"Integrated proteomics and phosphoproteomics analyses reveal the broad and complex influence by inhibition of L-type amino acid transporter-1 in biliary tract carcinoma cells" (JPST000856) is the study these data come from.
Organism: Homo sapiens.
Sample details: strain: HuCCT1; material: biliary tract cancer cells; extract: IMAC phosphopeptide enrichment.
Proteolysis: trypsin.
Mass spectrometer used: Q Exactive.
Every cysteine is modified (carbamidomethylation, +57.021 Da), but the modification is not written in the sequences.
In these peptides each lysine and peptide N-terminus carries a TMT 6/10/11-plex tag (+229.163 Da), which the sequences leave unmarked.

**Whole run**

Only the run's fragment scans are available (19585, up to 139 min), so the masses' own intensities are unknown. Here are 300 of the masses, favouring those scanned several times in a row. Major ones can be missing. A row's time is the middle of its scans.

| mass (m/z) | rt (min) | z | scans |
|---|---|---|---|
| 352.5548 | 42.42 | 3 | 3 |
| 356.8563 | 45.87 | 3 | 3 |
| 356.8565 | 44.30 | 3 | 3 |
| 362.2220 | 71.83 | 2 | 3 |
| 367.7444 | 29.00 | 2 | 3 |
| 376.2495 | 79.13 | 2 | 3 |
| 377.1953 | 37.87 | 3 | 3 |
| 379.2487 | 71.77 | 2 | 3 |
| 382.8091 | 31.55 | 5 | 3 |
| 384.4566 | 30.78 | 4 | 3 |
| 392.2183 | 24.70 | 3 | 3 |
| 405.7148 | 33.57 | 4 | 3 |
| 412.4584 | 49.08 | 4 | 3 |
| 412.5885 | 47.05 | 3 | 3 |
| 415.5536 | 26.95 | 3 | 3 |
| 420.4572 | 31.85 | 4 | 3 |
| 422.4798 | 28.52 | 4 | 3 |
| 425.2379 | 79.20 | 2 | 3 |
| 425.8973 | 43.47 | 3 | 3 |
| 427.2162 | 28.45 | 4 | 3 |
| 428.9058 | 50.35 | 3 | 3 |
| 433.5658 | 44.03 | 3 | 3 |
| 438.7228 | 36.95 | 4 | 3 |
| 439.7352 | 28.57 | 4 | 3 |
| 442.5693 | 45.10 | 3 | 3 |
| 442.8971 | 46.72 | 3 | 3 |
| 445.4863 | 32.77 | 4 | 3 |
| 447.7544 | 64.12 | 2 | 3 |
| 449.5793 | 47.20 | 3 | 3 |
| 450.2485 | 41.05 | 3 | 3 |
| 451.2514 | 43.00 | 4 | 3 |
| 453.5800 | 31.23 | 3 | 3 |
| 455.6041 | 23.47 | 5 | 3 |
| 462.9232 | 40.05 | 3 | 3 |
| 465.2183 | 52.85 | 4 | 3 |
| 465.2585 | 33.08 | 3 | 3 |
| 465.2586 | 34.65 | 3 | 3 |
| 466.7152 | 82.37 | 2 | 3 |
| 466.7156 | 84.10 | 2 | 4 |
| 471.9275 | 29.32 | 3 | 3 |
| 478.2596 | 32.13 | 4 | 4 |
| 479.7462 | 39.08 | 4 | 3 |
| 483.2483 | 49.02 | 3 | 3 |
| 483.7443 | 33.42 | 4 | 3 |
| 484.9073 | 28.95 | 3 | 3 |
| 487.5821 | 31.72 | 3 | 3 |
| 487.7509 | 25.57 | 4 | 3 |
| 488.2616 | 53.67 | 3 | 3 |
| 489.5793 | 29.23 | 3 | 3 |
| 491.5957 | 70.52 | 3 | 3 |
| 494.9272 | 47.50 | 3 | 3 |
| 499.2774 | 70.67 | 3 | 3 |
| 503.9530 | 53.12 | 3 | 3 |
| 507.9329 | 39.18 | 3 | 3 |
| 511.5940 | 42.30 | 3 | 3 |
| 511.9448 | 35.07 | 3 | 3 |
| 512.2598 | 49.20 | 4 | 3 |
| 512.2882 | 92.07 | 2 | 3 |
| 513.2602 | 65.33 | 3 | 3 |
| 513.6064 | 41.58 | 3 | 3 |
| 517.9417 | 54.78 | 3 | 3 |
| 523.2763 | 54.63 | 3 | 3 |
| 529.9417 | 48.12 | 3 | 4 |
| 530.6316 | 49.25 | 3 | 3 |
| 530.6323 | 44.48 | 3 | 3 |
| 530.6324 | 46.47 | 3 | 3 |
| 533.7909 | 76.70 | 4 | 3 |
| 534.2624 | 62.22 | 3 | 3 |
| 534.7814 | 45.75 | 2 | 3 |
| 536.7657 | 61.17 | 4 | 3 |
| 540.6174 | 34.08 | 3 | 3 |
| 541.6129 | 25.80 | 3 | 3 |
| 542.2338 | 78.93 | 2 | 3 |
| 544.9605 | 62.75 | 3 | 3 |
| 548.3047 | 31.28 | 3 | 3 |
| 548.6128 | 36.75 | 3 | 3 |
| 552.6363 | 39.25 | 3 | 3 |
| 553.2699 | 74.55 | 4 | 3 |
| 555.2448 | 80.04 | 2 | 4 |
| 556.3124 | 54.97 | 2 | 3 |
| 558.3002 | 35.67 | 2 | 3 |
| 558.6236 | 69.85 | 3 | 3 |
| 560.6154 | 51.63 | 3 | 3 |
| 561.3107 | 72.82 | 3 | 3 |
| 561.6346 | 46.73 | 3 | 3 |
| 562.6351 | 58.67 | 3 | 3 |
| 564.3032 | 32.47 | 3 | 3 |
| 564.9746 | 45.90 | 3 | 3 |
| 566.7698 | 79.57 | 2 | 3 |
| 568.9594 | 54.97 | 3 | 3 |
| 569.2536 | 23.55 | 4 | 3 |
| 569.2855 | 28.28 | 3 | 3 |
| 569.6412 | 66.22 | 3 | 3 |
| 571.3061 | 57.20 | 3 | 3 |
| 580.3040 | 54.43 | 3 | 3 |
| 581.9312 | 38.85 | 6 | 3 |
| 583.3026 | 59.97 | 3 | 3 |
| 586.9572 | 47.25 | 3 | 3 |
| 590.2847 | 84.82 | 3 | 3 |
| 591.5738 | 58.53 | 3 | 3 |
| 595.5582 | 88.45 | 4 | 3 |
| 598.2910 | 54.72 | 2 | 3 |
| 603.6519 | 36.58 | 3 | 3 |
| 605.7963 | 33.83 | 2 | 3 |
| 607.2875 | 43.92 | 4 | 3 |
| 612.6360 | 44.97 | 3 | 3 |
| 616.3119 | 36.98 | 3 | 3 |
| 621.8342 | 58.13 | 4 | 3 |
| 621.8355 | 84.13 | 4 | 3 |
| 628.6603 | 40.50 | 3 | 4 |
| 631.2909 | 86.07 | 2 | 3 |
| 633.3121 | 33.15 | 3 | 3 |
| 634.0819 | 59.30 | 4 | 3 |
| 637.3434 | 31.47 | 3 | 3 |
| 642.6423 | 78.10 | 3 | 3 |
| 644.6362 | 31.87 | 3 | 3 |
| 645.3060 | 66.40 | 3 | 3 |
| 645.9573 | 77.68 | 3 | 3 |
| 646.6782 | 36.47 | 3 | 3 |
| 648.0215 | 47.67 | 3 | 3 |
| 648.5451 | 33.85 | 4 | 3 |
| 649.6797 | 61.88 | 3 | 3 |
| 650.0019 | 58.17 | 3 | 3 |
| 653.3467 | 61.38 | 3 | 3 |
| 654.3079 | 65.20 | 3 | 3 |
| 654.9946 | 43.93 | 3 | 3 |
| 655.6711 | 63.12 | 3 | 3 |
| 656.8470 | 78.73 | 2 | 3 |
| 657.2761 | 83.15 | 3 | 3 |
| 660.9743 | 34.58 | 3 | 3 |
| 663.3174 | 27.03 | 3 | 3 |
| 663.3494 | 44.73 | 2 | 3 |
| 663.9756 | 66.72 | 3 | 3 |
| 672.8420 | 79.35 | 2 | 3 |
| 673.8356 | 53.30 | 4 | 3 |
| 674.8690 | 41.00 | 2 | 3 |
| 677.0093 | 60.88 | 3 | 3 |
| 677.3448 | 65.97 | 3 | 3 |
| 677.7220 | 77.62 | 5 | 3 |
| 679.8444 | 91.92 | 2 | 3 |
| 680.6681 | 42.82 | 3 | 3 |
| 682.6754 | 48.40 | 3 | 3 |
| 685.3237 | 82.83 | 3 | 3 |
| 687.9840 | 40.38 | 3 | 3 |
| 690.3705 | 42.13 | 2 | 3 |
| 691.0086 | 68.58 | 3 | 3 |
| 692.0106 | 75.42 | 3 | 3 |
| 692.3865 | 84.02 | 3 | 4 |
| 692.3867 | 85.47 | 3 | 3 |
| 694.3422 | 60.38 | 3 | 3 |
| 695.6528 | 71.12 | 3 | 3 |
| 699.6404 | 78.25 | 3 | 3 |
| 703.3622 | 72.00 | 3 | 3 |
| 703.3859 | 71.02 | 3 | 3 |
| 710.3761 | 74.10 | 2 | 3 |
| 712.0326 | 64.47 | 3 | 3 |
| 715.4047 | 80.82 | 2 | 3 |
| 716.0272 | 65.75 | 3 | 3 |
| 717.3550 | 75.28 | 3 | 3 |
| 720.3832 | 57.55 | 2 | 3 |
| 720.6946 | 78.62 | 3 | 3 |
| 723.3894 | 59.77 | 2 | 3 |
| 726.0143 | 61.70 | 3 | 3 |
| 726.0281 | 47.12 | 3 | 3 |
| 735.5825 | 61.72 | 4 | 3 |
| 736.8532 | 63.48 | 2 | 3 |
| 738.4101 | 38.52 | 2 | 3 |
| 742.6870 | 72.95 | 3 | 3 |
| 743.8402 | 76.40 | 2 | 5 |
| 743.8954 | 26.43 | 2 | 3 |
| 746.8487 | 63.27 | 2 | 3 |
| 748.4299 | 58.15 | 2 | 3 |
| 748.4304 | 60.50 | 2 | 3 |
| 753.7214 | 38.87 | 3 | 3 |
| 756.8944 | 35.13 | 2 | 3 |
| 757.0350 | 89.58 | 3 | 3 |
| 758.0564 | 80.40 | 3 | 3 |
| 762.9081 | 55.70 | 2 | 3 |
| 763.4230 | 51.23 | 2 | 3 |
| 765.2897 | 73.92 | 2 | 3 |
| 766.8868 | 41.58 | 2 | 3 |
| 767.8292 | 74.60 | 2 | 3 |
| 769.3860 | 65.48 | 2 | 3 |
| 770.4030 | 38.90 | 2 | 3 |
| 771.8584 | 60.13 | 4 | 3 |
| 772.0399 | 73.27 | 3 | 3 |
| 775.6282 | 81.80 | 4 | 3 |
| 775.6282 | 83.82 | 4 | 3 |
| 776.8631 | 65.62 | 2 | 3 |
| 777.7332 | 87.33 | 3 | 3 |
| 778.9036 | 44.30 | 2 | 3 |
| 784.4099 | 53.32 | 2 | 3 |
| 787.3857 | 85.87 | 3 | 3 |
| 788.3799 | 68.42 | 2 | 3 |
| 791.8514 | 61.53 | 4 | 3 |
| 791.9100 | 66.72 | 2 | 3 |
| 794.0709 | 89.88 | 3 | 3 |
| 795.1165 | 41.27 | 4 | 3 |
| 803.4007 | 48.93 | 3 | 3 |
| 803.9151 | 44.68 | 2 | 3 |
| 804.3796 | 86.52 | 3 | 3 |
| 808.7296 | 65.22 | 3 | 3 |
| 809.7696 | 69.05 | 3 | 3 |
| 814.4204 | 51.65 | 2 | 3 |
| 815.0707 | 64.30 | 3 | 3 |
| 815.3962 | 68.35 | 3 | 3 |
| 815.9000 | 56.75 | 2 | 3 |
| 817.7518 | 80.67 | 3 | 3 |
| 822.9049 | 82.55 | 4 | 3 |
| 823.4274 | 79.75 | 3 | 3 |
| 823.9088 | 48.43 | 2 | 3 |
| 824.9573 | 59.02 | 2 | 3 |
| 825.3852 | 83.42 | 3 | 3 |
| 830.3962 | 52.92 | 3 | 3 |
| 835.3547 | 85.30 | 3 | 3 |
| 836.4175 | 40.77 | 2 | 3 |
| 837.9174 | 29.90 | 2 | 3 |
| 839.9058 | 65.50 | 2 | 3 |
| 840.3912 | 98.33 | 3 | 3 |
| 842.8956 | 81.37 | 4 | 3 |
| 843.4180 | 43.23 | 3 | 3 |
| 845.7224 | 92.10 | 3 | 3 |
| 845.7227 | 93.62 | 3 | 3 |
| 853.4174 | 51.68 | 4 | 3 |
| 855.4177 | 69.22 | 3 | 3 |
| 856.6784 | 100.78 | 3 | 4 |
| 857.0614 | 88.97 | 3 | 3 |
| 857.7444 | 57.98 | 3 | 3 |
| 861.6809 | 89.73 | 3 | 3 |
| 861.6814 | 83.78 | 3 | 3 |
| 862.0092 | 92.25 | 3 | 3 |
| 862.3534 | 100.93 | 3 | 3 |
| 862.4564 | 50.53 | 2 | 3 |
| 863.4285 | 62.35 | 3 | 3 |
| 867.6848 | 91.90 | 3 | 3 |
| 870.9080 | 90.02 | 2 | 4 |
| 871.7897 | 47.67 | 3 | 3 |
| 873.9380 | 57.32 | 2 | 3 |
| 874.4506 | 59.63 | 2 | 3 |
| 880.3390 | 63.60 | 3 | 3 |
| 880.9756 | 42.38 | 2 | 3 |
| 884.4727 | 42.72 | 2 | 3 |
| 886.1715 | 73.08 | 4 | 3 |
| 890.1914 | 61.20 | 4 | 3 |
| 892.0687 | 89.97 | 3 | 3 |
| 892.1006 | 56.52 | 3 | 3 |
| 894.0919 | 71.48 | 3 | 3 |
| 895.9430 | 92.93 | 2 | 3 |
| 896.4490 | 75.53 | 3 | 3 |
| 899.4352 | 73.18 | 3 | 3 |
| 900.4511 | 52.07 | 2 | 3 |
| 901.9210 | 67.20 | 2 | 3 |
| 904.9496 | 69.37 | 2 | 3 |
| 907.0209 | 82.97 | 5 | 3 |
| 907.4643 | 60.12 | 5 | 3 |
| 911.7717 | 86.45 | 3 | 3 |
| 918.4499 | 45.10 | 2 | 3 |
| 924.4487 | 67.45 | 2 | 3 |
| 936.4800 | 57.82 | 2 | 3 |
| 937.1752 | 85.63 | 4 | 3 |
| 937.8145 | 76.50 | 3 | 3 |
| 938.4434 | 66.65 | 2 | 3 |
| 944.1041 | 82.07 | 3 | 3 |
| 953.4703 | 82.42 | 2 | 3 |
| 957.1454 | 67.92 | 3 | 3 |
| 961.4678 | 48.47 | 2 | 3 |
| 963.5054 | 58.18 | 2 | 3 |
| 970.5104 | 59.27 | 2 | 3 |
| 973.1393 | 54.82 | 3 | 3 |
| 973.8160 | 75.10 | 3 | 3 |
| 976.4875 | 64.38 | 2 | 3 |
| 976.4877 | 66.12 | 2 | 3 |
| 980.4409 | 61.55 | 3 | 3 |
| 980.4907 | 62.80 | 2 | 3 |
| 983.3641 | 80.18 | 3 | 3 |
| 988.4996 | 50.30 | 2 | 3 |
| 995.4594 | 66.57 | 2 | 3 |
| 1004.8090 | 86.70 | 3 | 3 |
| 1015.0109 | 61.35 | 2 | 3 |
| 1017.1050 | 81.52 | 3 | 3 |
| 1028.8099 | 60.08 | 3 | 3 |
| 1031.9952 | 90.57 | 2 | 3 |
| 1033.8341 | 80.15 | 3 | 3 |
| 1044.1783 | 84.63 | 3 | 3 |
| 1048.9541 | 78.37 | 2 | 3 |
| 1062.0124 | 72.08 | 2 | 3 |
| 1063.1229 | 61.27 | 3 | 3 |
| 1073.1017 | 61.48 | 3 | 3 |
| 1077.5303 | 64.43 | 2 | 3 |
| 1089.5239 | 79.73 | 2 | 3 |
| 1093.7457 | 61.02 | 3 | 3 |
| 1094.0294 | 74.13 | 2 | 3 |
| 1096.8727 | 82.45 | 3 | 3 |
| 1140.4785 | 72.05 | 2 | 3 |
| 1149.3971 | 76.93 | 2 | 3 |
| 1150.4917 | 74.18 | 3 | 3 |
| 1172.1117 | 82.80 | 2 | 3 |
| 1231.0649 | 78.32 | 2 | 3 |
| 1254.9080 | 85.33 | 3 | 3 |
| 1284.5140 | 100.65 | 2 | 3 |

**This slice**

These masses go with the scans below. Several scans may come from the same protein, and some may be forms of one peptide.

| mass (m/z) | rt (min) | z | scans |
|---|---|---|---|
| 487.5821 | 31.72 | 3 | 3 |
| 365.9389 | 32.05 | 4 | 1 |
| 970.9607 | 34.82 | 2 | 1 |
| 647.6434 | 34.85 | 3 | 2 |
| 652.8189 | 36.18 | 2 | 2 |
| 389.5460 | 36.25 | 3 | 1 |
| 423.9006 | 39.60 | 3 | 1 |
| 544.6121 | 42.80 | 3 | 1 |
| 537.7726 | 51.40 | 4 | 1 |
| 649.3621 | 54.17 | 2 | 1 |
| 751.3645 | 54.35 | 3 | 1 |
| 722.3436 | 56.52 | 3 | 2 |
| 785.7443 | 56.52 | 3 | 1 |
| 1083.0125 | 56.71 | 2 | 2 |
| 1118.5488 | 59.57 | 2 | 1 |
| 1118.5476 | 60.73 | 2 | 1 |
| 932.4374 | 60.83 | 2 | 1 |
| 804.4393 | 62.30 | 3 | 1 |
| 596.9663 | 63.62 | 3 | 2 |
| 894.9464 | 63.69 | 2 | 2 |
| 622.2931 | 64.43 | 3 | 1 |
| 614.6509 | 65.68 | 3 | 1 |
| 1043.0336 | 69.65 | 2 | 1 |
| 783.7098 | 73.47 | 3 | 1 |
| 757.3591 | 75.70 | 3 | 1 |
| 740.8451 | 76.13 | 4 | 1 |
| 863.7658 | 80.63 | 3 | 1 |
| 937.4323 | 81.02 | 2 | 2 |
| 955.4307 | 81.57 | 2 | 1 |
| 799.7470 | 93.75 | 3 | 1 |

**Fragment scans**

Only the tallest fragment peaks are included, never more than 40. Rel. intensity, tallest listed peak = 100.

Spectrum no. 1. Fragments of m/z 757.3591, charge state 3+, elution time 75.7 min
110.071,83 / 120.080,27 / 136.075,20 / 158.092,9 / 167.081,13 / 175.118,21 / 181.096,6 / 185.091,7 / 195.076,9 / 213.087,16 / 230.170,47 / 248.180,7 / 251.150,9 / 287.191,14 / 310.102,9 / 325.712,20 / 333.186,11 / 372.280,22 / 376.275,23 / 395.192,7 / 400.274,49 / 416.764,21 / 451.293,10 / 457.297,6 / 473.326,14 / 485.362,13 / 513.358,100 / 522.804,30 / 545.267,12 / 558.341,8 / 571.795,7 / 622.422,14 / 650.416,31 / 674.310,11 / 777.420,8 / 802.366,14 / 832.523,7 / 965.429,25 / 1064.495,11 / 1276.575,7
Annotated peaks:
513.358	b3
110.071	imm. H
400.274	b2
230.170	whole tag
650.416	b4
522.804	b8-H3PO4++
965.429	y8-CH4SO
372.280	a2
416.764	b6-H3PO4++
175.118	y1
136.075	imm. Y
325.712	b4++
213.087	PD internal
622.422	a4
802.366	y7-CH4SO
287.191	b1
485.362	a3
545.267	y5-CH4SO
674.310	y6-CH4SO
333.186	y3
1064.495	y9-CH4SO
251.150	LH internal
158.092	y1-NH3
185.091	PD-CO internal
832.523	b6-H3PO4
571.795	b8++
1276.575	y11-CH4SO
Likeliest peptide: GILHLS[Phospho]PDVYQEM[Oxidation]EASR [confident, 98%]
Protein: Double-stranded RNA-binding protein Staufen homolog 2 (STAU2, Q9NUL3)

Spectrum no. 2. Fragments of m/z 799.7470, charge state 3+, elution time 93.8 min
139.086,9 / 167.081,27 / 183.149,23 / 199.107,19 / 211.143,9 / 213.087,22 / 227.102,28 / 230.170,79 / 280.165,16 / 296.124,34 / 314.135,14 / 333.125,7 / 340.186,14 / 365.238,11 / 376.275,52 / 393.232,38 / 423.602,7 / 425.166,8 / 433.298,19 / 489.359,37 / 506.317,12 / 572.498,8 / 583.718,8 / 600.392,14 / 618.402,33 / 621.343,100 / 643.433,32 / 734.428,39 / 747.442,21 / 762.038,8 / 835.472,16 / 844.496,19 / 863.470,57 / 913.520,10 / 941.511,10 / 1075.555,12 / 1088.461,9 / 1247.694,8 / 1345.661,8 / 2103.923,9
Annotated peaks:
621.343	b3
230.170	whole tag
863.470	b5
376.275	y1
734.428	b4
393.232	b1
489.359	y2
296.124	PDT-H2O internal
618.402	y3
227.102	EP internal
183.149	PL-CO internal
213.087	PD internal
747.442	y4
844.496	y5
199.107	TP internal
835.472	a5
600.392	y3-H2O
314.135	PDT internal
340.186	LEP internal
506.317	b2
1075.555	b7
365.238	a1
913.520	y6-H3PO4
211.143	PL internal
Likeliest peptide: YIDLEPDTPLS[Phospho]PEELK [leaning, 65%]; or YIDLEPDT[Phospho]PLSPEELK [doubtful, 35%]
Localization is not certain.
Protein: Pleckstrin homology domain-containing family A member 6 (PLEKHA6, Q9Y2H5)

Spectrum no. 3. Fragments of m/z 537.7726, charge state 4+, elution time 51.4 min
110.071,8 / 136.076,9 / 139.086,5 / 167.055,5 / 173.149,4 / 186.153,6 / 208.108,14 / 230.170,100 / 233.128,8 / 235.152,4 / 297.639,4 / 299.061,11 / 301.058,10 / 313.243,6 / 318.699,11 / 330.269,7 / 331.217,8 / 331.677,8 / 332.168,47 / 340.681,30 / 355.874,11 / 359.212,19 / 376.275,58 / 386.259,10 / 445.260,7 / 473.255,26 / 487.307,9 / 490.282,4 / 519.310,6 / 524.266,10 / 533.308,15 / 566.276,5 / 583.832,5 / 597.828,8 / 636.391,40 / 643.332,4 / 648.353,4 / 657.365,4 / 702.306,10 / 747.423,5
Annotated peaks:
230.170	whole tag
376.275	y1
636.391	y3
473.255	b2
359.212	b1
318.699	y3++
702.306	b4-H3PO4
136.076	imm. Y
331.217	a1
445.260	a2
747.423	y4-H2O
643.332	b7-H3PO4++
Likeliest peptide: ENCS[Phospho]PKEEPYK [confident, 99%]
Protein: Sodium/myo-inositol cotransporter (SLC5A3, P53794)

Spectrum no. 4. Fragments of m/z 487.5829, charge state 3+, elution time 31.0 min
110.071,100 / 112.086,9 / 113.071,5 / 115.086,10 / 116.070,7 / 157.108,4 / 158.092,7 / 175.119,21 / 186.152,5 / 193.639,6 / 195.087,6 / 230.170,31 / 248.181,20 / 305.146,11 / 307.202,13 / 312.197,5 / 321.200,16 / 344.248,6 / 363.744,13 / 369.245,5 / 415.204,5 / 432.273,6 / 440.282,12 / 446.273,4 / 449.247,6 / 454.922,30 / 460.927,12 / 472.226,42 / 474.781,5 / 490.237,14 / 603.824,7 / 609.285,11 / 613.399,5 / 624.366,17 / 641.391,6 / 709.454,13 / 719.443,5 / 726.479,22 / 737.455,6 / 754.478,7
Annotated peaks:
110.071	imm. H
472.226	y6-H3PO4
230.170	whole tag
454.922	prec-H3PO4+++
726.479	a5
175.119	y1
624.366	b4-NH3
321.200	b4++
440.282	b2-NH3
305.146	y7-H3PO4++
609.285	y7-H3PO4
112.086	imm. R-NH3
754.478	b5
158.092	y1-NH3
193.639	b1++
195.087	HG internal
641.391	b4
737.455	b5-NH3
613.399	a4
312.197	b4-H2O++
415.204	y5-H3PO4
474.781	b7++
446.273	b6++
157.108	y1-H2O
Likeliest peptide: RAPSIHGGS[Phospho]GGR [confident, 99%]
Protein: Keratin, type I cytoskeletal 19 (KRT19, P08727) (or a close relative)

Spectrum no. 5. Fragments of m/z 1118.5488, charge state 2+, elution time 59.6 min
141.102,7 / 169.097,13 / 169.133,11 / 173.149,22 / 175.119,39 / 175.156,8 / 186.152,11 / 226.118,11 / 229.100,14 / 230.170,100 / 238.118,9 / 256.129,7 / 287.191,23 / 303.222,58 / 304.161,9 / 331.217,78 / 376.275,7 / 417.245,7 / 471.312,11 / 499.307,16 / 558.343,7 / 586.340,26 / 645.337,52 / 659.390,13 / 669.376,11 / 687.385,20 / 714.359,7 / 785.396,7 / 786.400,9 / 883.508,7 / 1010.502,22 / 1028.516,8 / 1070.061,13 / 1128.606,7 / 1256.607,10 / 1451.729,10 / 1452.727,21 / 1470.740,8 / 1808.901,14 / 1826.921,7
Annotated peaks:
230.170	whole tag
331.217	b1
303.222	a1
645.337	y5
175.119	y1
586.340	b4
1010.502	y9-H3PO4
687.385	b5
499.307	b3
229.100	PM internal
169.097	PA internal
659.390	a5
226.118	PQ internal
471.312	a3
669.376	b5-H2O
1451.729	y14-H3PO4
304.161	y2
238.118	PAS-H2O internal
1128.606	b10
785.396	y7-H3PO4
141.102	PA-CO internal
417.245	y3
256.129	PAS internal
558.343	a4
714.359	y6-H3PO4
883.508	b7
Likeliest peptide: TPASTPVSGTPQAS[Phospho]PMIER [confident, 99%]
Protein: BAR/IMD domain-containing adapter protein 2-like 1 (BAIAP2L1, Q9UHR4)

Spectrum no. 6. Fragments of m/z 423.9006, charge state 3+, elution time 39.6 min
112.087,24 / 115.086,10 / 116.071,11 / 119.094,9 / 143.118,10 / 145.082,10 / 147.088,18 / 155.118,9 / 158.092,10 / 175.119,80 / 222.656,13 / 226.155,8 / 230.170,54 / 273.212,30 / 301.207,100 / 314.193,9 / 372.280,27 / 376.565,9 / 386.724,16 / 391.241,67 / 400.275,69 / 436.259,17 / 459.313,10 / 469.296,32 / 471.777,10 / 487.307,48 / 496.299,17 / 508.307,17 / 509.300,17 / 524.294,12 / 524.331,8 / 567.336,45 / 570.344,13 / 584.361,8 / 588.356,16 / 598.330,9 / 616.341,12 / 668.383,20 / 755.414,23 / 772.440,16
Annotated peaks:
175.119	y1
391.241	prec-H3PO4+++
230.170	whole tag
487.307	y4
469.296	y4-H2O
112.087	imm. R-NH3
588.356	y5
570.344	y5-H2O
158.092	y1-NH3
314.193	y2-NH3
584.361	b4-H3PO4
Likeliest peptide: TIGT[Phospho]TVGRR [doubtful, 35%]; or T[Phospho]IGTTVGRR [doubtful, 30%]; or TIGTT[Phospho]VGRR [doubtful, 25%]
Localization is not certain.
Protein: Fos-related antigen 2 (FOSL2, P15408)

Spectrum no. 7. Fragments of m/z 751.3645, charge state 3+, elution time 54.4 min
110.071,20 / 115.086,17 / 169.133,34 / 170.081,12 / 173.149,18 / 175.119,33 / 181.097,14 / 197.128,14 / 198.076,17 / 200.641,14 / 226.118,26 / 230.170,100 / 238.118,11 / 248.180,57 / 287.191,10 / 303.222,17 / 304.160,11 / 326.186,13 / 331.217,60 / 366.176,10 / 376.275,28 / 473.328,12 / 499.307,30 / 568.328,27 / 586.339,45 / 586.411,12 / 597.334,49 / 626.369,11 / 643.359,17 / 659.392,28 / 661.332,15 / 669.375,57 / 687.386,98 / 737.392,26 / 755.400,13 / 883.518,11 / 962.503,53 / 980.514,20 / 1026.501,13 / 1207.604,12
Relative to scan 5, the neutral mass is about 15.99 Da heavier. The peaks in common include that scan's b1, b3, b4, b5, y1 and y2. Moved by the same mass: scan 5's y5 to 661.332.
Annotated peaks:
230.170	whole tag
687.386	b5
331.217	b1
669.375	b5-H2O
597.334	y5-CH4SO
586.339	b4
175.119	y1
499.307	b3
659.392	a5
568.328	b4-H2O
303.222	a1
661.332	y5
1026.501	y9-H3PO4
304.160	y2
Likeliest peptide: TPASTPVSGTPQAS[Phospho]PM[Oxidation]IER [fairly confident, 95%]
Protein: BAR/IMD domain-containing adapter protein 2-like 1 (BAIAP2L1, Q9UHR4)

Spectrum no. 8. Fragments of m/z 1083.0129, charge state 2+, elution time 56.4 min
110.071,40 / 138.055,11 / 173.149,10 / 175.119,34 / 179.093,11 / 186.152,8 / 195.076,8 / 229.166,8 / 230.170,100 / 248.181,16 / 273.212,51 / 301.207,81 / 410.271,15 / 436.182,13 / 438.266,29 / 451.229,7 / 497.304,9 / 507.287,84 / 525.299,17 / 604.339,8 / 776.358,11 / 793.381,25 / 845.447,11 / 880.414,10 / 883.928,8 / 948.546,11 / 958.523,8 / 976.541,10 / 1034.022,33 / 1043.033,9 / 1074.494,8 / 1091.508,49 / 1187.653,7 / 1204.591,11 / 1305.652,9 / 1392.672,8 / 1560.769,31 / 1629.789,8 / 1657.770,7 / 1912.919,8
Annotated peaks:
230.170	whole tag
507.287	b3-H3PO4
301.207	b1
273.212	a1
1091.508	y10
110.071	imm. H
175.119	y1
1034.022	prec-H3PO4++
1560.769	y15
438.266	b2
793.381	y7
410.271	a2
776.358	y7-NH3
1204.591	y11
880.414	y8
976.541	b8-H3PO4
1305.652	y12
1629.789	y16-H3PO4
604.339	b4-H3PO4
883.928	y17-H3PO4++
1392.672	y13
1074.494	prec-NH3++
451.229	y3
Likeliest peptide: AHS[Phospho]PASTLPNSPGSTFER [confident, 98%]
Protein: Collagen alpha-1(XVII) chain (COL17A1, Q9UMD9)

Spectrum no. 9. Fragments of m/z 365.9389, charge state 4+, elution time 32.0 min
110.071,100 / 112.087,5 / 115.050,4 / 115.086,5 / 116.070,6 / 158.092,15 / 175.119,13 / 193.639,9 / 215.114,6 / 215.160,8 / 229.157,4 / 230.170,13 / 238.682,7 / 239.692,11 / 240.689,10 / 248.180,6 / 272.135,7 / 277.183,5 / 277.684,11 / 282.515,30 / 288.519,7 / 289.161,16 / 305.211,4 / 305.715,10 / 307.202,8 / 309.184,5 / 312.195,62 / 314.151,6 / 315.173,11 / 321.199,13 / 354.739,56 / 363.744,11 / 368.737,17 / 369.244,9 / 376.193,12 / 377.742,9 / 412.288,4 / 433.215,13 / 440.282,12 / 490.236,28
Annotated peaks:
110.071	imm. H
312.195	b4-H3PO4++
490.236	y6
368.737	b5-H3PO4++
289.161	y3
158.092	y1-NH3
175.119	y1
230.170	whole tag
433.215	y5
440.282	b2-NH3
376.193	y4
277.684	b3++
193.639	b1++
272.135	y3-NH3
314.151	y7++
215.114	y2-NH3
112.087	imm. R-NH3
115.050	GG internal
229.157	b2++
Likeliest peptide: RAPS[Phospho]IHGGSGGR [confident, 99%]
Protein: Keratin, type I cytoskeletal 19 (KRT19, P08727) (or a close relative)

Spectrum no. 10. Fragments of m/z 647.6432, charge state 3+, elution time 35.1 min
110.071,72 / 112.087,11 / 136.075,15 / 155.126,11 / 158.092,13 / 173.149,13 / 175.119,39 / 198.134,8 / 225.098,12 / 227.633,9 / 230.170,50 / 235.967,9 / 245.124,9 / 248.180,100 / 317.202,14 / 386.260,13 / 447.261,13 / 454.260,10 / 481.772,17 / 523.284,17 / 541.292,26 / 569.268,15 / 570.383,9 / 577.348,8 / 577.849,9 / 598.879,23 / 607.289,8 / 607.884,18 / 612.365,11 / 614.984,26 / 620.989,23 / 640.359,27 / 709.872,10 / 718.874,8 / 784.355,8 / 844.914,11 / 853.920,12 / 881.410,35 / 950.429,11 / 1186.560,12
Annotated peaks:
110.071	imm. H
230.170	whole tag
175.119	y1
881.410	y8
640.359	b4
541.292	b3
614.984	prec-H3PO4+++
523.284	b3-H2O
481.772	b7-H3PO4++
569.268	y5
136.075	imm. Y
317.202	b1
447.261	b6++
158.092	y1-NH3
225.098	HS internal
612.365	a4
950.429	y9-H3PO4
112.087	imm. R-NH3
709.872	b12-H3PO4++
454.260	b2
245.124	y2-NH3
227.633	b2++
784.355	y7
Likeliest peptide: SHSVPRS[Phospho]PSQGSYSR [confident, 99%]
Protein: Pleckstrin homology domain-containing family A member 6 (PLEKHA6, Q9Y2H5)

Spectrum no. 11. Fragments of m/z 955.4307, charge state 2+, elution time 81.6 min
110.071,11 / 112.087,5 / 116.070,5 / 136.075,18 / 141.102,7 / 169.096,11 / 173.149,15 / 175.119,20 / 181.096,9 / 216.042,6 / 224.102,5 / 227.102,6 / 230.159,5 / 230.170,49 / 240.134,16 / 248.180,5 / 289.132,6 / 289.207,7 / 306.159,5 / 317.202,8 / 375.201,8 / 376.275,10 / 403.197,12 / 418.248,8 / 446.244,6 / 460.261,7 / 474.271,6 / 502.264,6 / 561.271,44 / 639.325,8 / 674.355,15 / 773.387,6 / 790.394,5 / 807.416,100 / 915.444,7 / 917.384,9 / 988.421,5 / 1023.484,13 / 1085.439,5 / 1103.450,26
Annotated peaks:
807.416	y7
230.170	whole tag
561.271	b3
1103.450	b7
175.119	y1
136.075	imm. Y
240.134	PAA internal
674.355	b4
403.197	PAAY internal
169.096	PA internal
917.384	b5
317.202	b1
418.248	a2
639.325	y5
141.102	PA-CO internal
289.207	a1
289.132	y2-NH3
446.244	b2
502.264	PAAYV internal
216.042	imm. Y(ph)
988.421	b6
790.394	y7-NH3
112.087	imm. R-NH3
1085.439	b7-H2O
306.159	y2
Likeliest peptide: SEDIY[Phospho]ADPAAYVMR [confident, 99%]
Protein: Pleckstrin homology domain-containing family A member 6 (PLEKHA6, Q9Y2H5)

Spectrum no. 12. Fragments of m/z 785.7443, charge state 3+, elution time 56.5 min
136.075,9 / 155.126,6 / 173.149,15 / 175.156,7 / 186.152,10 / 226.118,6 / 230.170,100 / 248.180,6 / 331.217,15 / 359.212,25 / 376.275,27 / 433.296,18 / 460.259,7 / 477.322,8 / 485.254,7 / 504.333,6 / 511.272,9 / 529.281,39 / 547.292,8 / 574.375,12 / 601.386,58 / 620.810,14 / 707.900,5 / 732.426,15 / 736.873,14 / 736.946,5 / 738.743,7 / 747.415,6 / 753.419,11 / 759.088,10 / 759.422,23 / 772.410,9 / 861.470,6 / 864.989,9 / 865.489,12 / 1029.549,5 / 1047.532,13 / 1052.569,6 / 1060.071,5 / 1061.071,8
Annotated peaks:
230.170	whole tag
601.386	y4
529.281	b3-H3PO4
376.275	y1
359.212	b1
433.296	y2
331.217	a1
732.426	y5
1047.532	y8
865.489	y12++ 13C
864.989	y12++
460.259	b2
861.470	y6
226.118	PQ internal
504.333	y3
Likeliest peptide: ETS[Phospho]PQVKGEEMPAGK [confident, 99%]
Protein: RNA exonuclease 4 (REXO4, Q9GZR2)

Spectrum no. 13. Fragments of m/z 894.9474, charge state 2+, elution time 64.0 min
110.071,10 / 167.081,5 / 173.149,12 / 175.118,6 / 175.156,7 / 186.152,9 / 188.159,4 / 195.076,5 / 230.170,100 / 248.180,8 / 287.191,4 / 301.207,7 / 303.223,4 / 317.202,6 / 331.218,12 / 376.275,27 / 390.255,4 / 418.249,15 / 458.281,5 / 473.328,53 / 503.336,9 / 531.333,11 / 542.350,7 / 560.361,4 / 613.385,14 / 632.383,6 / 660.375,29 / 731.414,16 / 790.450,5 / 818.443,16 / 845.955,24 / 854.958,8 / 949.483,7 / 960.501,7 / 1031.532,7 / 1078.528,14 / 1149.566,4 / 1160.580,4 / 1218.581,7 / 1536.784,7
Annotated peaks:
230.170	whole tag
473.328	y2
660.375	b4
376.275	y1
845.955	prec-H3PO4++
818.443	b6
731.414	b5
418.249	b2
1078.528	b8
613.385	y4-H3PO4
331.218	b1
531.333	b3
503.336	a3
1218.581	b10-H3PO4
960.501	y7-H3PO4
1031.532	y8-H3PO4
949.483	b7
542.350	y3-H3PO4
632.383	a4
790.450	a6
390.255	a2
303.223	a1
1160.580	y9-H3PO4
1149.566	b9
Likeliest peptide: TSLEASMEAS[Phospho]PK [confident, 99%]
Protein: MAP7 domain-containing protein 3 (MAP7D3, Q8IWC1)

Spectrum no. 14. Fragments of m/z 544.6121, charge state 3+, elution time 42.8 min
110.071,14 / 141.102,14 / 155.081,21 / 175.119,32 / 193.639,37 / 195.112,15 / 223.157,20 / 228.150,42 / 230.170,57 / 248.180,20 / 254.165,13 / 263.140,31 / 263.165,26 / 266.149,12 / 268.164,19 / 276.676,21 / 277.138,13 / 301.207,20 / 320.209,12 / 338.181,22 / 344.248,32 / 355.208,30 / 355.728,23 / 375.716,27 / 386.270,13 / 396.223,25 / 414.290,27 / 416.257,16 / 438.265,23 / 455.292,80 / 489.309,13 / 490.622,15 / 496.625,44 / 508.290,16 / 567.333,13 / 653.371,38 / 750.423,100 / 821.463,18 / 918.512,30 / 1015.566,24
Annotated peaks:
750.423	y7-CH4SO
455.292	b2-H3PO4
230.170	whole tag
228.150	b2-H3PO4++
653.371	y6-CH4SO
193.639	b1++
175.119	y1
355.208	y3-CH4SO
918.512	y9-CH4SO
396.223	PGLQ internal
1015.566	y10-CH4SO
276.676	b3-H3PO4++
268.164	PGL internal
821.463	y8-CH4SO
277.138	b2++
386.270	b1
266.149	PPA internal
Likeliest peptide: RS[Phospho]PPAPGLQPM[Oxidation]R [fairly confident, 90%]
Protein: Fos-related antigen 2 (FOSL2, P15408)

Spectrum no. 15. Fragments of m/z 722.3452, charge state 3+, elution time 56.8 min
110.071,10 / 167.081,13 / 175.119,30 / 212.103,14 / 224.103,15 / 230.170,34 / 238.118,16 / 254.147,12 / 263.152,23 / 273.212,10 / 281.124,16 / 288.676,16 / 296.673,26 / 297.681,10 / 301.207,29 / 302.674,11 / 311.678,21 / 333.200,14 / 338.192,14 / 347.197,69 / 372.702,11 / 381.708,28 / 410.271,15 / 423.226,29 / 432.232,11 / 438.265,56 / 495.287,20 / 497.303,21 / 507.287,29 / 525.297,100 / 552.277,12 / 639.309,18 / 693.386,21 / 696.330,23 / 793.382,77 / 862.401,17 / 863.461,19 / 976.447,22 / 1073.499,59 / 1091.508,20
Same neutral mass as scan 8, in a different charge state and at about the same time. A modification may sit on another residue here, which would move the fragments between the two sites. The peaks in common include that scan's b1, b2, y1 and y7.
Annotated peaks:
525.297	b3
793.382	y7
347.197	b5++
1073.499	y10-H3PO4
438.265	b2
230.170	whole tag
175.119	y1
507.287	b3-H2O
301.207	b1
381.708	b6-H2O++
263.152	b3++
696.330	y6
976.447	y9-H3PO4
497.303	a3
311.678	b4++
693.386	b5
863.461	b7-H2O
639.309	y5
862.401	y8-H3PO4
410.271	a2
338.192	b5-H2O++
212.103	PN internal
552.277	y4
254.147	b3-H2O++
432.232	b7-H2O++
302.674	b4-H2O++
273.212	a1
110.071	imm. H
Likeliest peptide: AHSPASTLPNS[Phospho]PGSTFER [tentative, 50%]; or AHSPAS[Phospho]TLPNSPGSTFER [tentative, 40%]; or AHSPAST[Phospho]LPNSPGSTFER [doubtful, 10%]
Localization is not certain.
Protein: Collagen alpha-1(XVII) chain (COL17A1, Q9UMD9)

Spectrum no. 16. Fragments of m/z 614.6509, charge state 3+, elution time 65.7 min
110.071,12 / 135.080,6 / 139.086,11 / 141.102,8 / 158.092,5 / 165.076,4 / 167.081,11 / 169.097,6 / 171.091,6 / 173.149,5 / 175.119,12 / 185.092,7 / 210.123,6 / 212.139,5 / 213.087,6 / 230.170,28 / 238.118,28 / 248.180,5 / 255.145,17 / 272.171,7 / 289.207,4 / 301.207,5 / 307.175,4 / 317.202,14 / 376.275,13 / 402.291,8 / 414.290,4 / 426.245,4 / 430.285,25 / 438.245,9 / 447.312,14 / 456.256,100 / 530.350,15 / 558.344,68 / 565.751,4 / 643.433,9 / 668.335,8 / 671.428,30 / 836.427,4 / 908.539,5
Annotated peaks:
456.256	y4
558.344	b3
671.428	b4
230.170	whole tag
430.285	b2
255.145	y2-NH3
530.350	a3
317.202	b1
175.119	y1
167.081	PS-H2O internal
643.433	a4
438.245	y4-H2O
141.102	PA-CO internal
402.291	a2
668.335	y6
272.171	y2
185.092	PS internal
169.097	PA internal
213.087	PD internal
908.539	b7-H3PO4
158.092	y1-NH3
836.427	y8
289.207	a1
Likeliest peptide: SLQLPAS[Phospho]PAPDPSPR [confident, 99%]
Protein: Pleckstrin homology domain-containing family A member 6 (PLEKHA6, Q9Y2H5)

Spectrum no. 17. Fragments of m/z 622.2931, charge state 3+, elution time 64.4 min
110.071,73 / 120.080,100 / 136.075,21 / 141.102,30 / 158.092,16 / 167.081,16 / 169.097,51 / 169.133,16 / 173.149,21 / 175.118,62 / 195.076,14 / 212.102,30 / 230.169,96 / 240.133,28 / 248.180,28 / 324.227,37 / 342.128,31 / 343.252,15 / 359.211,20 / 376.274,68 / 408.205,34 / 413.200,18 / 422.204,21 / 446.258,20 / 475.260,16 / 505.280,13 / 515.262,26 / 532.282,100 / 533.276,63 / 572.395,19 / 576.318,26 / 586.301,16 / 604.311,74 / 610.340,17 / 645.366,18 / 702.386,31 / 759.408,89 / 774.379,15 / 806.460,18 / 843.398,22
Annotated peaks:
532.282	y6
120.080	imm. F
230.169	whole tag
759.408	y9
175.118	y1
702.386	y8
515.262	b3-H3PO4
359.211	b1
645.366	y7
158.092	y1-NH3
475.260	y5
586.301	b4-H3PO4
774.379	b6-H3PO4
Likeliest peptide: Q[Deamidated]S[Phospho]SATSSFGGLGGGSVR [fairly confident, 90%]
Protein: Keratin, type I cytoskeletal 19 (KRT19, P08727) (or a close relative)

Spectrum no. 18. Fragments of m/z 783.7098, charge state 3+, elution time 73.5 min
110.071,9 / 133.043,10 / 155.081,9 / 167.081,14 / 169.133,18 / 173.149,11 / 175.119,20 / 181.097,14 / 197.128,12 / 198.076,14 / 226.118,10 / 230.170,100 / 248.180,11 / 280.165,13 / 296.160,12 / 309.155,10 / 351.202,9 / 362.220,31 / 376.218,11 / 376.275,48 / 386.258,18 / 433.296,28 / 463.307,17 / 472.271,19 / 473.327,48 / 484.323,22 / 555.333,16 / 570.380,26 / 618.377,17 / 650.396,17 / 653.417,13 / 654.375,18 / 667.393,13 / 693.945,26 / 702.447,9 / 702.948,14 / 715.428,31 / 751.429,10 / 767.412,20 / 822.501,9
Annotated peaks:
230.170	whole tag
376.275	y1
473.327	y2
570.380	y3
472.271	b3
654.375	b5-H3PO4
653.417	y4-H3PO4
133.043	imm. C(cam)
751.429	b6-H3PO4
Likeliest peptide: GGQLS[Phospho]PVCNGGIM[Oxidation]T[Phospho]PPK selected as M+2 [tentative, 60%]; or GGQLS[Phospho]PVCN[Deamidated]GGIM[Oxidation]T[Phospho]PPK selected as M+1 [doubtful, 25%]
The 1 Da shift has two readings: isotope or deamidation.
Protein: G1/S-specific cyclin-E2 (CCNE2, O96020)

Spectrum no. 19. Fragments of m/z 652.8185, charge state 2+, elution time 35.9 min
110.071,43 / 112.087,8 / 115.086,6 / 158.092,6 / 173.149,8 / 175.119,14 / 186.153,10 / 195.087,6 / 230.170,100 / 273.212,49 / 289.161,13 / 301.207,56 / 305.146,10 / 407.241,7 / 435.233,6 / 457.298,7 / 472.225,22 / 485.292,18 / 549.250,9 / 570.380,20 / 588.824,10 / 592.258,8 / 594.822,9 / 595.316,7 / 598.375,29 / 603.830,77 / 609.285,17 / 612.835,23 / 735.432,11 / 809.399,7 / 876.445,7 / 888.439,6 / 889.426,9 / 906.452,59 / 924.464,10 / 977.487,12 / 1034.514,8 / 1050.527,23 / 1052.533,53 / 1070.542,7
Compared with scan 4, the neutral mass is about 156.10 Da lighter. Shared peaks include that scan's y1. Moved by the same mass: scan 4's b4 to 485.292 (b3 here), b5 to 598.375 (b4 here).
Annotated peaks:
230.170	whole tag
603.830	prec-H3PO4++
906.452	y10-H3PO4
301.207	b1
273.212	a1
110.071	imm. H
598.375	b4
472.225	y6-H3PO4
570.380	a4
485.292	b3
609.285	y7-H3PO4
175.119	y1
289.161	y3
735.432	b5
305.146	y7-H3PO4++
112.087	imm. R-NH3
809.399	y9-H3PO4
457.298	a3
158.092	y1-NH3
195.087	HG internal
435.233	PSIH internal
Likeliest peptide: APSIHGGS[Phospho]GGR [confident, 99%]
Protein: Keratin, type I cytoskeletal 19 (KRT19, P08727) (or a close relative)

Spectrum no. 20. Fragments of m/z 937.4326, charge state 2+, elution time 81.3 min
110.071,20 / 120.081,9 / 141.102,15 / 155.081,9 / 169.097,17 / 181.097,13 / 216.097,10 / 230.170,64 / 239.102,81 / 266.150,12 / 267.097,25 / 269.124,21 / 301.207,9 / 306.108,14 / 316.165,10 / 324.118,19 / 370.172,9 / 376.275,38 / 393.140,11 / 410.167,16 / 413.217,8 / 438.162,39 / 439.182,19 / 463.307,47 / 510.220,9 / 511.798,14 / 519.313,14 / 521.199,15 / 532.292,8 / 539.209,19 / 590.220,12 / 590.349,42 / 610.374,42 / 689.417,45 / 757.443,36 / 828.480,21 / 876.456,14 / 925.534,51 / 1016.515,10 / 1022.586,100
Annotated peaks: nothing assigned
Likeliest peptide: unidentified

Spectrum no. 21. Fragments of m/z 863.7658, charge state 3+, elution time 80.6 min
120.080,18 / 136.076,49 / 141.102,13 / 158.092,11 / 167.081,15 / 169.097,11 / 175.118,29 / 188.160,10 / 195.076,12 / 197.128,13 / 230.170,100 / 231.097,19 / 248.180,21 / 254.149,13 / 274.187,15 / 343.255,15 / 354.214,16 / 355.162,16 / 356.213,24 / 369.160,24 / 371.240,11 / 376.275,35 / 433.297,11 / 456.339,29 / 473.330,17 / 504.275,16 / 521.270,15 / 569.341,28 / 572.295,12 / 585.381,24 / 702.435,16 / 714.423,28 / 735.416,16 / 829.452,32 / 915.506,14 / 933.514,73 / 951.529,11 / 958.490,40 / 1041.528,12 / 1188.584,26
Annotated peaks:
230.170	whole tag
933.514	y9-H2O
958.490	b6
829.452	b5
175.118	y1
456.339	b2
569.341	y5
714.423	b4
585.381	b3
735.416	y7-H2O
354.214	y3-NH3
274.187	y2
343.255	b1
197.128	VP internal
1041.528	b7-H3PO4
158.092	y1-NH3
951.529	y9
371.240	y3
Likeliest peptide: LLEEN[Deamidated]ET[Phospho]EAVTVPTPSPTPVR [fairly confident, 90%]
Protein: BAR/IMD domain-containing adapter protein 2-like 1 (BAIAP2L1, Q9UHR4)

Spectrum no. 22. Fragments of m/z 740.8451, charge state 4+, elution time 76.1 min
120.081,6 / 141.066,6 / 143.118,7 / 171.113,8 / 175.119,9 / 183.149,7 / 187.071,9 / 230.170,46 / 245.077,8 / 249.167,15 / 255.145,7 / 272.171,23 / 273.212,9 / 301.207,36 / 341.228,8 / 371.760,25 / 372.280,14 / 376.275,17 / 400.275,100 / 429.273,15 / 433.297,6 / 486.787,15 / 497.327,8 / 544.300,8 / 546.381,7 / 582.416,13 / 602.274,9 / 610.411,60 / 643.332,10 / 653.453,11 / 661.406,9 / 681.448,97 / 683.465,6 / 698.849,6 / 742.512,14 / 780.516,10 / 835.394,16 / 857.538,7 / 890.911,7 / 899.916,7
Annotated peaks:
400.275	b2
681.448	b5
610.411	b4
230.170	whole tag
301.207	b1
371.760	y4++
272.171	y2
486.787	y6++
429.273	y5++
742.512	y4
372.280	a2
582.416	a4
653.453	a5
643.332	y9-H3PO4++
780.516	b6
175.119	y1
187.071	AD internal
273.212	a1
497.327	b3
171.113	AV internal
245.077	DE internal
544.300	y7++
143.118	AV-CO internal
255.145	y2-NH3
857.538	y5
Likeliest peptide: AVPIAVADEGES[Phospho]ES[Phospho]EDDDLKPR [confident, 99%]
Protein: Ubiquitin carboxyl-terminal hydrolase 20 (USP20, Q9Y2K6)

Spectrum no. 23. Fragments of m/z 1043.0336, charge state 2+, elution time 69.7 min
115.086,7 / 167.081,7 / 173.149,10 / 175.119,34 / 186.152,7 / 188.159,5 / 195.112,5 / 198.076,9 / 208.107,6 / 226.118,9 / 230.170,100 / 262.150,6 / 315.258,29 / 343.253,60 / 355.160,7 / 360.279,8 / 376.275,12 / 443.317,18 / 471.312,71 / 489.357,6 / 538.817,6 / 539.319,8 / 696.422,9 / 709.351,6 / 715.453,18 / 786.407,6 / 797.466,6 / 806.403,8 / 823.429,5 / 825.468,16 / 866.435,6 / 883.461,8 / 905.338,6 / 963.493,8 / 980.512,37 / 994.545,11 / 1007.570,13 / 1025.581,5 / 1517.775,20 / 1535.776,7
Annotated peaks:
230.170	whole tag
471.312	b2
343.253	b1
980.512	y9
175.119	y1
315.258	a1
443.317	a2
825.468	b5
1007.570	b7-H3PO4
226.118	QP internal
696.422	b4
963.493	y9-NH3
883.461	y8
355.160	PQE internal
786.407	y7
797.466	a5
866.435	y8-NH3
195.112	PP internal
Likeliest peptide: LQPQEIS[Phospho]PPPTANLDR [confident, 99%]
Protein: Focal adhesion kinase 1 (PTK2, Q05397)

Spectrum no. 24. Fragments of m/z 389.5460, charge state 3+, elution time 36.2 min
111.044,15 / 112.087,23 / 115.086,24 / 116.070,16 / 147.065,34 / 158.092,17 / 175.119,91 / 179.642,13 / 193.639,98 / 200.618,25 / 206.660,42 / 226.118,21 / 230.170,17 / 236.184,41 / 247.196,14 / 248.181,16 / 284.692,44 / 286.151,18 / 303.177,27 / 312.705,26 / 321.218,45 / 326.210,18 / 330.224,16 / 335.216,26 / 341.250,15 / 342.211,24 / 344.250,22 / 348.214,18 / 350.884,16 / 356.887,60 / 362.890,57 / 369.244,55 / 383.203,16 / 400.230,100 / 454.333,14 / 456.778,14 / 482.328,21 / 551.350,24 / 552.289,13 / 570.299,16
Annotated peaks:
400.230	y3
193.639	b1++
175.119	y1
356.887	prec-H3PO4+++
284.692	b3-H3PO4++
303.177	y2
335.216	b4-H3PO4++
200.618	y3++
112.087	imm. R-NH3
482.328	b2-NH3
226.118	PQ internal
286.151	y2-NH3
158.092	y1-NH3
230.170	whole tag
383.203	y3-NH3
570.299	y5-H3PO4
Likeliest peptide: RLS[Phospho]TPQR [leaning, 80%]; or RLST[Phospho]PQR [doubtful, 15%]
Localization is not certain.
Protein: Protein AHNAK2 (AHNAK2, Q8IVF2)

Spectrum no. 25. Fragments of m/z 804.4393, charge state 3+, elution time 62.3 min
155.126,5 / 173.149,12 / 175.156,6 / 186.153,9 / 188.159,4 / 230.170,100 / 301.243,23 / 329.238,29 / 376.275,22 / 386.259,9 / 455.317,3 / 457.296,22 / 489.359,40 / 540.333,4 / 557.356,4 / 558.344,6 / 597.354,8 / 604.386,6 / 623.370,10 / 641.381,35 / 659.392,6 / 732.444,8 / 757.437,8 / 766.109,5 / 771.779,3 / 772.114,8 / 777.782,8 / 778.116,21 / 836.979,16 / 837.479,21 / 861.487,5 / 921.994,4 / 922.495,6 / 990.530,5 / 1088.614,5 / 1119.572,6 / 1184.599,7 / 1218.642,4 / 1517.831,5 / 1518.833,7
Annotated peaks:
230.170	whole tag
489.359	y2
641.381	b4-H3PO4
329.238	b1
301.243	a1
457.296	b2
376.275	y1
837.479	y10++ 13C
836.979	y10++
732.444	y4
772.114	prec-H3PO4+++ 13C
558.344	b3
604.386	y3
1119.572	y7
861.487	y5
990.530	y6
1218.642	y8
540.333	b3-H2O
771.779	prec-H3PO4+++
455.317	PK internal
Likeliest peptide: VQTT[Phospho]PKVEEEQDLK [confident, 98%]
Protein: Formin-binding protein 4 (FNBP4, Q8N3X1)

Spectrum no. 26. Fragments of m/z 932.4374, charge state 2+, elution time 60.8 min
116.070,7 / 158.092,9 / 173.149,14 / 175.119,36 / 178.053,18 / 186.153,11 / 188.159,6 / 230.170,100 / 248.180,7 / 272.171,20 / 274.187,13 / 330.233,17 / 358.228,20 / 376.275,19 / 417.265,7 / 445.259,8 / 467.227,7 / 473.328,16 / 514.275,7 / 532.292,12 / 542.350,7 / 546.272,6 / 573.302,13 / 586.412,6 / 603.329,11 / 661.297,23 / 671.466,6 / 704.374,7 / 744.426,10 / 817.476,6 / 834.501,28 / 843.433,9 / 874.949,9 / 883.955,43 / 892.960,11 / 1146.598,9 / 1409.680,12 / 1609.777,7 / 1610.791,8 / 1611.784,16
Annotated peaks:
230.170	whole tag
175.119	y1
358.228	b1
330.233	a1
274.187	y2
532.292	b3
603.329	b4
158.092	y1-NH3
445.259	b2
417.265	a2
704.374	b5
Likeliest peptide: QSSATSSFGGLGGGS[Phospho]VR [fairly confident, 85%]
Protein: Keratin, type I cytoskeletal 19 (KRT19, P08727) (or a close relative)

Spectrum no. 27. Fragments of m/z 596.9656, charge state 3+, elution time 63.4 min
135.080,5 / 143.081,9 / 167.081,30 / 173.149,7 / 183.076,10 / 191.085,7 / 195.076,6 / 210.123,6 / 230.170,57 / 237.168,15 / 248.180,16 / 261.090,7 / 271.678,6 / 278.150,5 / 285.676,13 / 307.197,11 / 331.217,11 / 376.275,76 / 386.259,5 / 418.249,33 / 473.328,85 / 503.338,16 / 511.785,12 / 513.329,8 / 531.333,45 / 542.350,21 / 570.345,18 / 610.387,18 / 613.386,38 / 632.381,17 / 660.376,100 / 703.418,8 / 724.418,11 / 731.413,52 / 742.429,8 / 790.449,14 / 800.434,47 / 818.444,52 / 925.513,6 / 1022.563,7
Same neutral mass as scan 13, at another charge. Shared peaks include that scan's b1, b2, b3, b4, b5, b6, y1 and y2.
Annotated peaks:
660.376	b4
473.328	y2
376.275	y1
230.170	whole tag
818.444	b6
731.413	b5
800.434	b6-H2O
531.333	b3
613.386	y4-H3PO4
418.249	b2
542.350	y3-H3PO4
632.381	a4
503.338	a3
237.168	y2++
790.449	a6
331.217	b1
307.197	y4-H3PO4++
742.429	y5-H3PO4
703.418	a5
261.090	ME internal
271.678	y3-H3PO4++
Likeliest peptide: TSLEASMEAS[Phospho]PK [confident, 99%]
Protein: MAP7 domain-containing protein 3 (MAP7D3, Q8IWC1)

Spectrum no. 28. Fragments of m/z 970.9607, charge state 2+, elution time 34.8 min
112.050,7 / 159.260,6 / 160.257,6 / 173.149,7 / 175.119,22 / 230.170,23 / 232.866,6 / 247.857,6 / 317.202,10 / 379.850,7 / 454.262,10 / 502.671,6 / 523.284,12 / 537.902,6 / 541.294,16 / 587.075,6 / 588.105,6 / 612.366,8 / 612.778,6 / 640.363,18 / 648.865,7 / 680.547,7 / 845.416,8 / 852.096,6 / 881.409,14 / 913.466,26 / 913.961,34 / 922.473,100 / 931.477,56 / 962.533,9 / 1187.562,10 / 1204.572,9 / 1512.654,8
Same neutral mass as scan 10, at another charge and at about the same time. Recurring here: scan 10's b1, b2, b3, b4, y1 and y8.
Annotated peaks:
230.170	whole tag
175.119	y1
640.363	b4
541.294	b3
881.409	y8
523.284	b3-H2O
454.262	b2
317.202	b1
962.533	b7-H3PO4
612.366	a4
Likeliest peptide: SHSVPRS[Phospho]PSQGSYSR [fairly confident, 85%]
Protein: Pleckstrin homology domain-containing family A member 6 (PLEKHA6, Q9Y2H5)

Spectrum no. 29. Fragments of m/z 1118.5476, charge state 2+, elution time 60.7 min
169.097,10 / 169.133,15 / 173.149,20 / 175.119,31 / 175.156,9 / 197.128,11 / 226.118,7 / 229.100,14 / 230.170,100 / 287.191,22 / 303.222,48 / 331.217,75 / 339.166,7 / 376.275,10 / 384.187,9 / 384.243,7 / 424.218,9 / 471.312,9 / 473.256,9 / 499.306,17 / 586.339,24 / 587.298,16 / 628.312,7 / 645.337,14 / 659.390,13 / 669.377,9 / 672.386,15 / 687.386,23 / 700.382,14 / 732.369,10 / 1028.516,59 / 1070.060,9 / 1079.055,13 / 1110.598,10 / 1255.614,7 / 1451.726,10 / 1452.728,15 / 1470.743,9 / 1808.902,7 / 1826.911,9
Same precursor as scan 5. A modification may sit on another residue here, which would move the fragments between the two sites. Shared peaks include that scan's b1, b3, b4, b5, y1 and y5.
Annotated peaks:
230.170	whole tag
331.217	b1
1028.516	y9
303.222	a1
175.119	y1
586.339	b4
687.386	b5
499.306	b3
1452.728	y14-H3PO4 13C
169.133	PV-CO internal
645.337	y5
229.100	PM internal
659.390	a5
197.128	PV internal
1110.598	b10-H3PO4
169.097	PA internal
732.369	y6
1451.726	y14-H3PO4
669.377	b5-H2O
384.187	PQAS internal
471.312	a3
628.312	y5-NH3
1255.614	y12-H3PO4
226.118	PQ internal
Likeliest peptide: TPASTPVSGT[Phospho]PQASPMIER [leaning, 70%]; or TPASTPVS[Phospho]GTPQASPMIER [doubtful, 25%]
Localization is not certain.
Protein: BAR/IMD domain-containing adapter protein 2-like 1 (BAIAP2L1, Q9UHR4)

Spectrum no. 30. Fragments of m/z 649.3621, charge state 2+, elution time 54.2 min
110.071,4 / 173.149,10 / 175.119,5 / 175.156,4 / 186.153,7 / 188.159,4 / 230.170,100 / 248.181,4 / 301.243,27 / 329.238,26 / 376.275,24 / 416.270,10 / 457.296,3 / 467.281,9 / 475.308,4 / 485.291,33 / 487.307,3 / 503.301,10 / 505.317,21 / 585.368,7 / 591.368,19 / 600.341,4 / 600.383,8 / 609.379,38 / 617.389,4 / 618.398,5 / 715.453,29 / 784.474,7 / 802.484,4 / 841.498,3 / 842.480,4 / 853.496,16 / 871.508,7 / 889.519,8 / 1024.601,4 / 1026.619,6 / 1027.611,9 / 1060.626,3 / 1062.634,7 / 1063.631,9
Annotated peaks:
230.170	whole tag
485.291	b3-H3PO4
715.453	y4
301.243	a1
329.238	b1
376.275	y1
505.317	y2
416.270	b2
871.508	y6-H3PO4
784.474	y5-H3PO4
618.398	y3
487.307	y2-H2O
Likeliest peptide: VSS[Phospho]PIEK [confident, 98%]
Protein: Serine/threonine-protein phosphatase 2A regulatory subunit B'' subunit alpha (PPP2R3A, Q06190)

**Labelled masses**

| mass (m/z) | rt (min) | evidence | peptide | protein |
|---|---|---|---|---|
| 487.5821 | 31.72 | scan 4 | RAPSIHGGS[Phospho]GGR | KRT19 (or a close relative) |
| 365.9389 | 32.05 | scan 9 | RAPS[Phospho]IHGGSGGR | KRT19 (or a close relative) |
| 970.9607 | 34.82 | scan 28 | SHSVPRS[Phospho]PSQGSYSR | PLEKHA6 |
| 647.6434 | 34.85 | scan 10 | SHSVPRS[Phospho]PSQGSYSR | PLEKHA6 |
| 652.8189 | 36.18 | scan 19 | APSIHGGS[Phospho]GGR | KRT19 (or a close relative) |
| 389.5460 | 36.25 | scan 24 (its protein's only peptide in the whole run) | RLS[Phospho]TPQR (site uncertain) | AHNAK2 (rests on one peptide) |
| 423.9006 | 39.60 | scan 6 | TIGT[Phospho]TVGRR (site uncertain) | FOSL2 |
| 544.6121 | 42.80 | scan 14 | RS[Phospho]PPAPGLQPM[Oxidation]R | FOSL2 |
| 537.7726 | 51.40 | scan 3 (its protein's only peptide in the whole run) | ENCS[Phospho]PKEEPYK | SLC5A3 (rests on one peptide) |
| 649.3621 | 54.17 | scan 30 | VSS[Phospho]PIEK | PPP2R3A |
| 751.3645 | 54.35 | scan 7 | TPASTPVSGTPQAS[Phospho]PM[Oxidation]IER | BAIAP2L1 |
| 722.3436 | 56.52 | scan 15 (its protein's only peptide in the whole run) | AHSPASTLPNS[Phospho]PGSTFER (site uncertain) | COL17A1 (rests on one peptide) |
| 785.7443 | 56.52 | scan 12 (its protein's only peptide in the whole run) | ETS[Phospho]PQVKGEEMPAGK | REXO4 (rests on one peptide) |
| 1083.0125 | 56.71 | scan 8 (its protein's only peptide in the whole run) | AHS[Phospho]PASTLPNSPGSTFER | COL17A1 (rests on one peptide) |
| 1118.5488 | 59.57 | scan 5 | TPASTPVSGTPQAS[Phospho]PMIER | BAIAP2L1 |
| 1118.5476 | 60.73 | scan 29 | TPASTPVSGT[Phospho]PQASPMIER (site uncertain) | BAIAP2L1 |
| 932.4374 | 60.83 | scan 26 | QSSATSSFGGLGGGS[Phospho]VR | KRT19 (or a close relative) |
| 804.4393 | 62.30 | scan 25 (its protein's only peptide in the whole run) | VQTT[Phospho]PKVEEEQDLK | FNBP4 (rests on one peptide) |
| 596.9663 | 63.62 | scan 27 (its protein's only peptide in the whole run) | TSLEASMEAS[Phospho]PK | MAP7D3 (rests on one peptide) |
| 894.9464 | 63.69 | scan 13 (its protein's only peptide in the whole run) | TSLEASMEAS[Phospho]PK | MAP7D3 (rests on one peptide) |
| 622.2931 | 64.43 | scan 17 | Q[Deamidated]S[Phospho]SATSSFGGLGGGSVR | KRT19 (or a close relative) |
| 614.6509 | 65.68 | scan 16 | SLQLPAS[Phospho]PAPDPSPR | PLEKHA6 |
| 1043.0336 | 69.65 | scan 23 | LQPQEIS[Phospho]PPPTANLDR | PTK2 |
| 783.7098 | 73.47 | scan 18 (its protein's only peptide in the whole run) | GGQLS[Phospho]PVCNGGIM[Oxidation]T[Phospho]PPK selected as M+2 (uncertain) | CCNE2 (rests on one peptide) |
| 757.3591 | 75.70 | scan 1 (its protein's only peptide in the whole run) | GILHLS[Phospho]PDVYQEM[Oxidation]EASR | STAU2 (rests on one peptide) |
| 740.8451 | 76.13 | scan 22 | AVPIAVADEGES[Phospho]ES[Phospho]EDDDLKPR | USP20 |
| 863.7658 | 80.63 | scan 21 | LLEEN[Deamidated]ET[Phospho]EAVTVPTPSPTPVR | BAIAP2L1 |
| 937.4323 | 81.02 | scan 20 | unassigned | - |
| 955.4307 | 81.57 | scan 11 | SEDIY[Phospho]ADPAAYVMR | PLEKHA6 |
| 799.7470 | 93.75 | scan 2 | YIDLEPDTPLS[Phospho]PEELK (site uncertain) | PLEKHA6 |

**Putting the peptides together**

- Scans 2, 10, 11, 16 and 28: 4 peptides of Pleckstrin homology domain-containing family A member 6 (PLEKHA6, Q9Y2H5). These scans cover residues 453-467, 488-501, 842-856 and 930-945 of its 1048 residues.
- Scans 4, 9, 17, 19 and 26: 3 peptides of Keratin, type I cytoskeletal 19 (KRT19, P08727). These scans cover residues 8-24 and 32-43 of its 400 residues.
- Scans 5, 7, 21 and 29: 2 peptides of BAR/IMD domain-containing adapter protein 2-like 1 (BAIAP2L1, Q9UHR4). These scans cover residues 248-266 and 399-419 of its 511 residues.
- Scans 6 and 14: 2 peptides of Fos-related antigen 2 (FOSL2, P15408). These scans cover residues 105-113 and 199-210 of its 326 residues.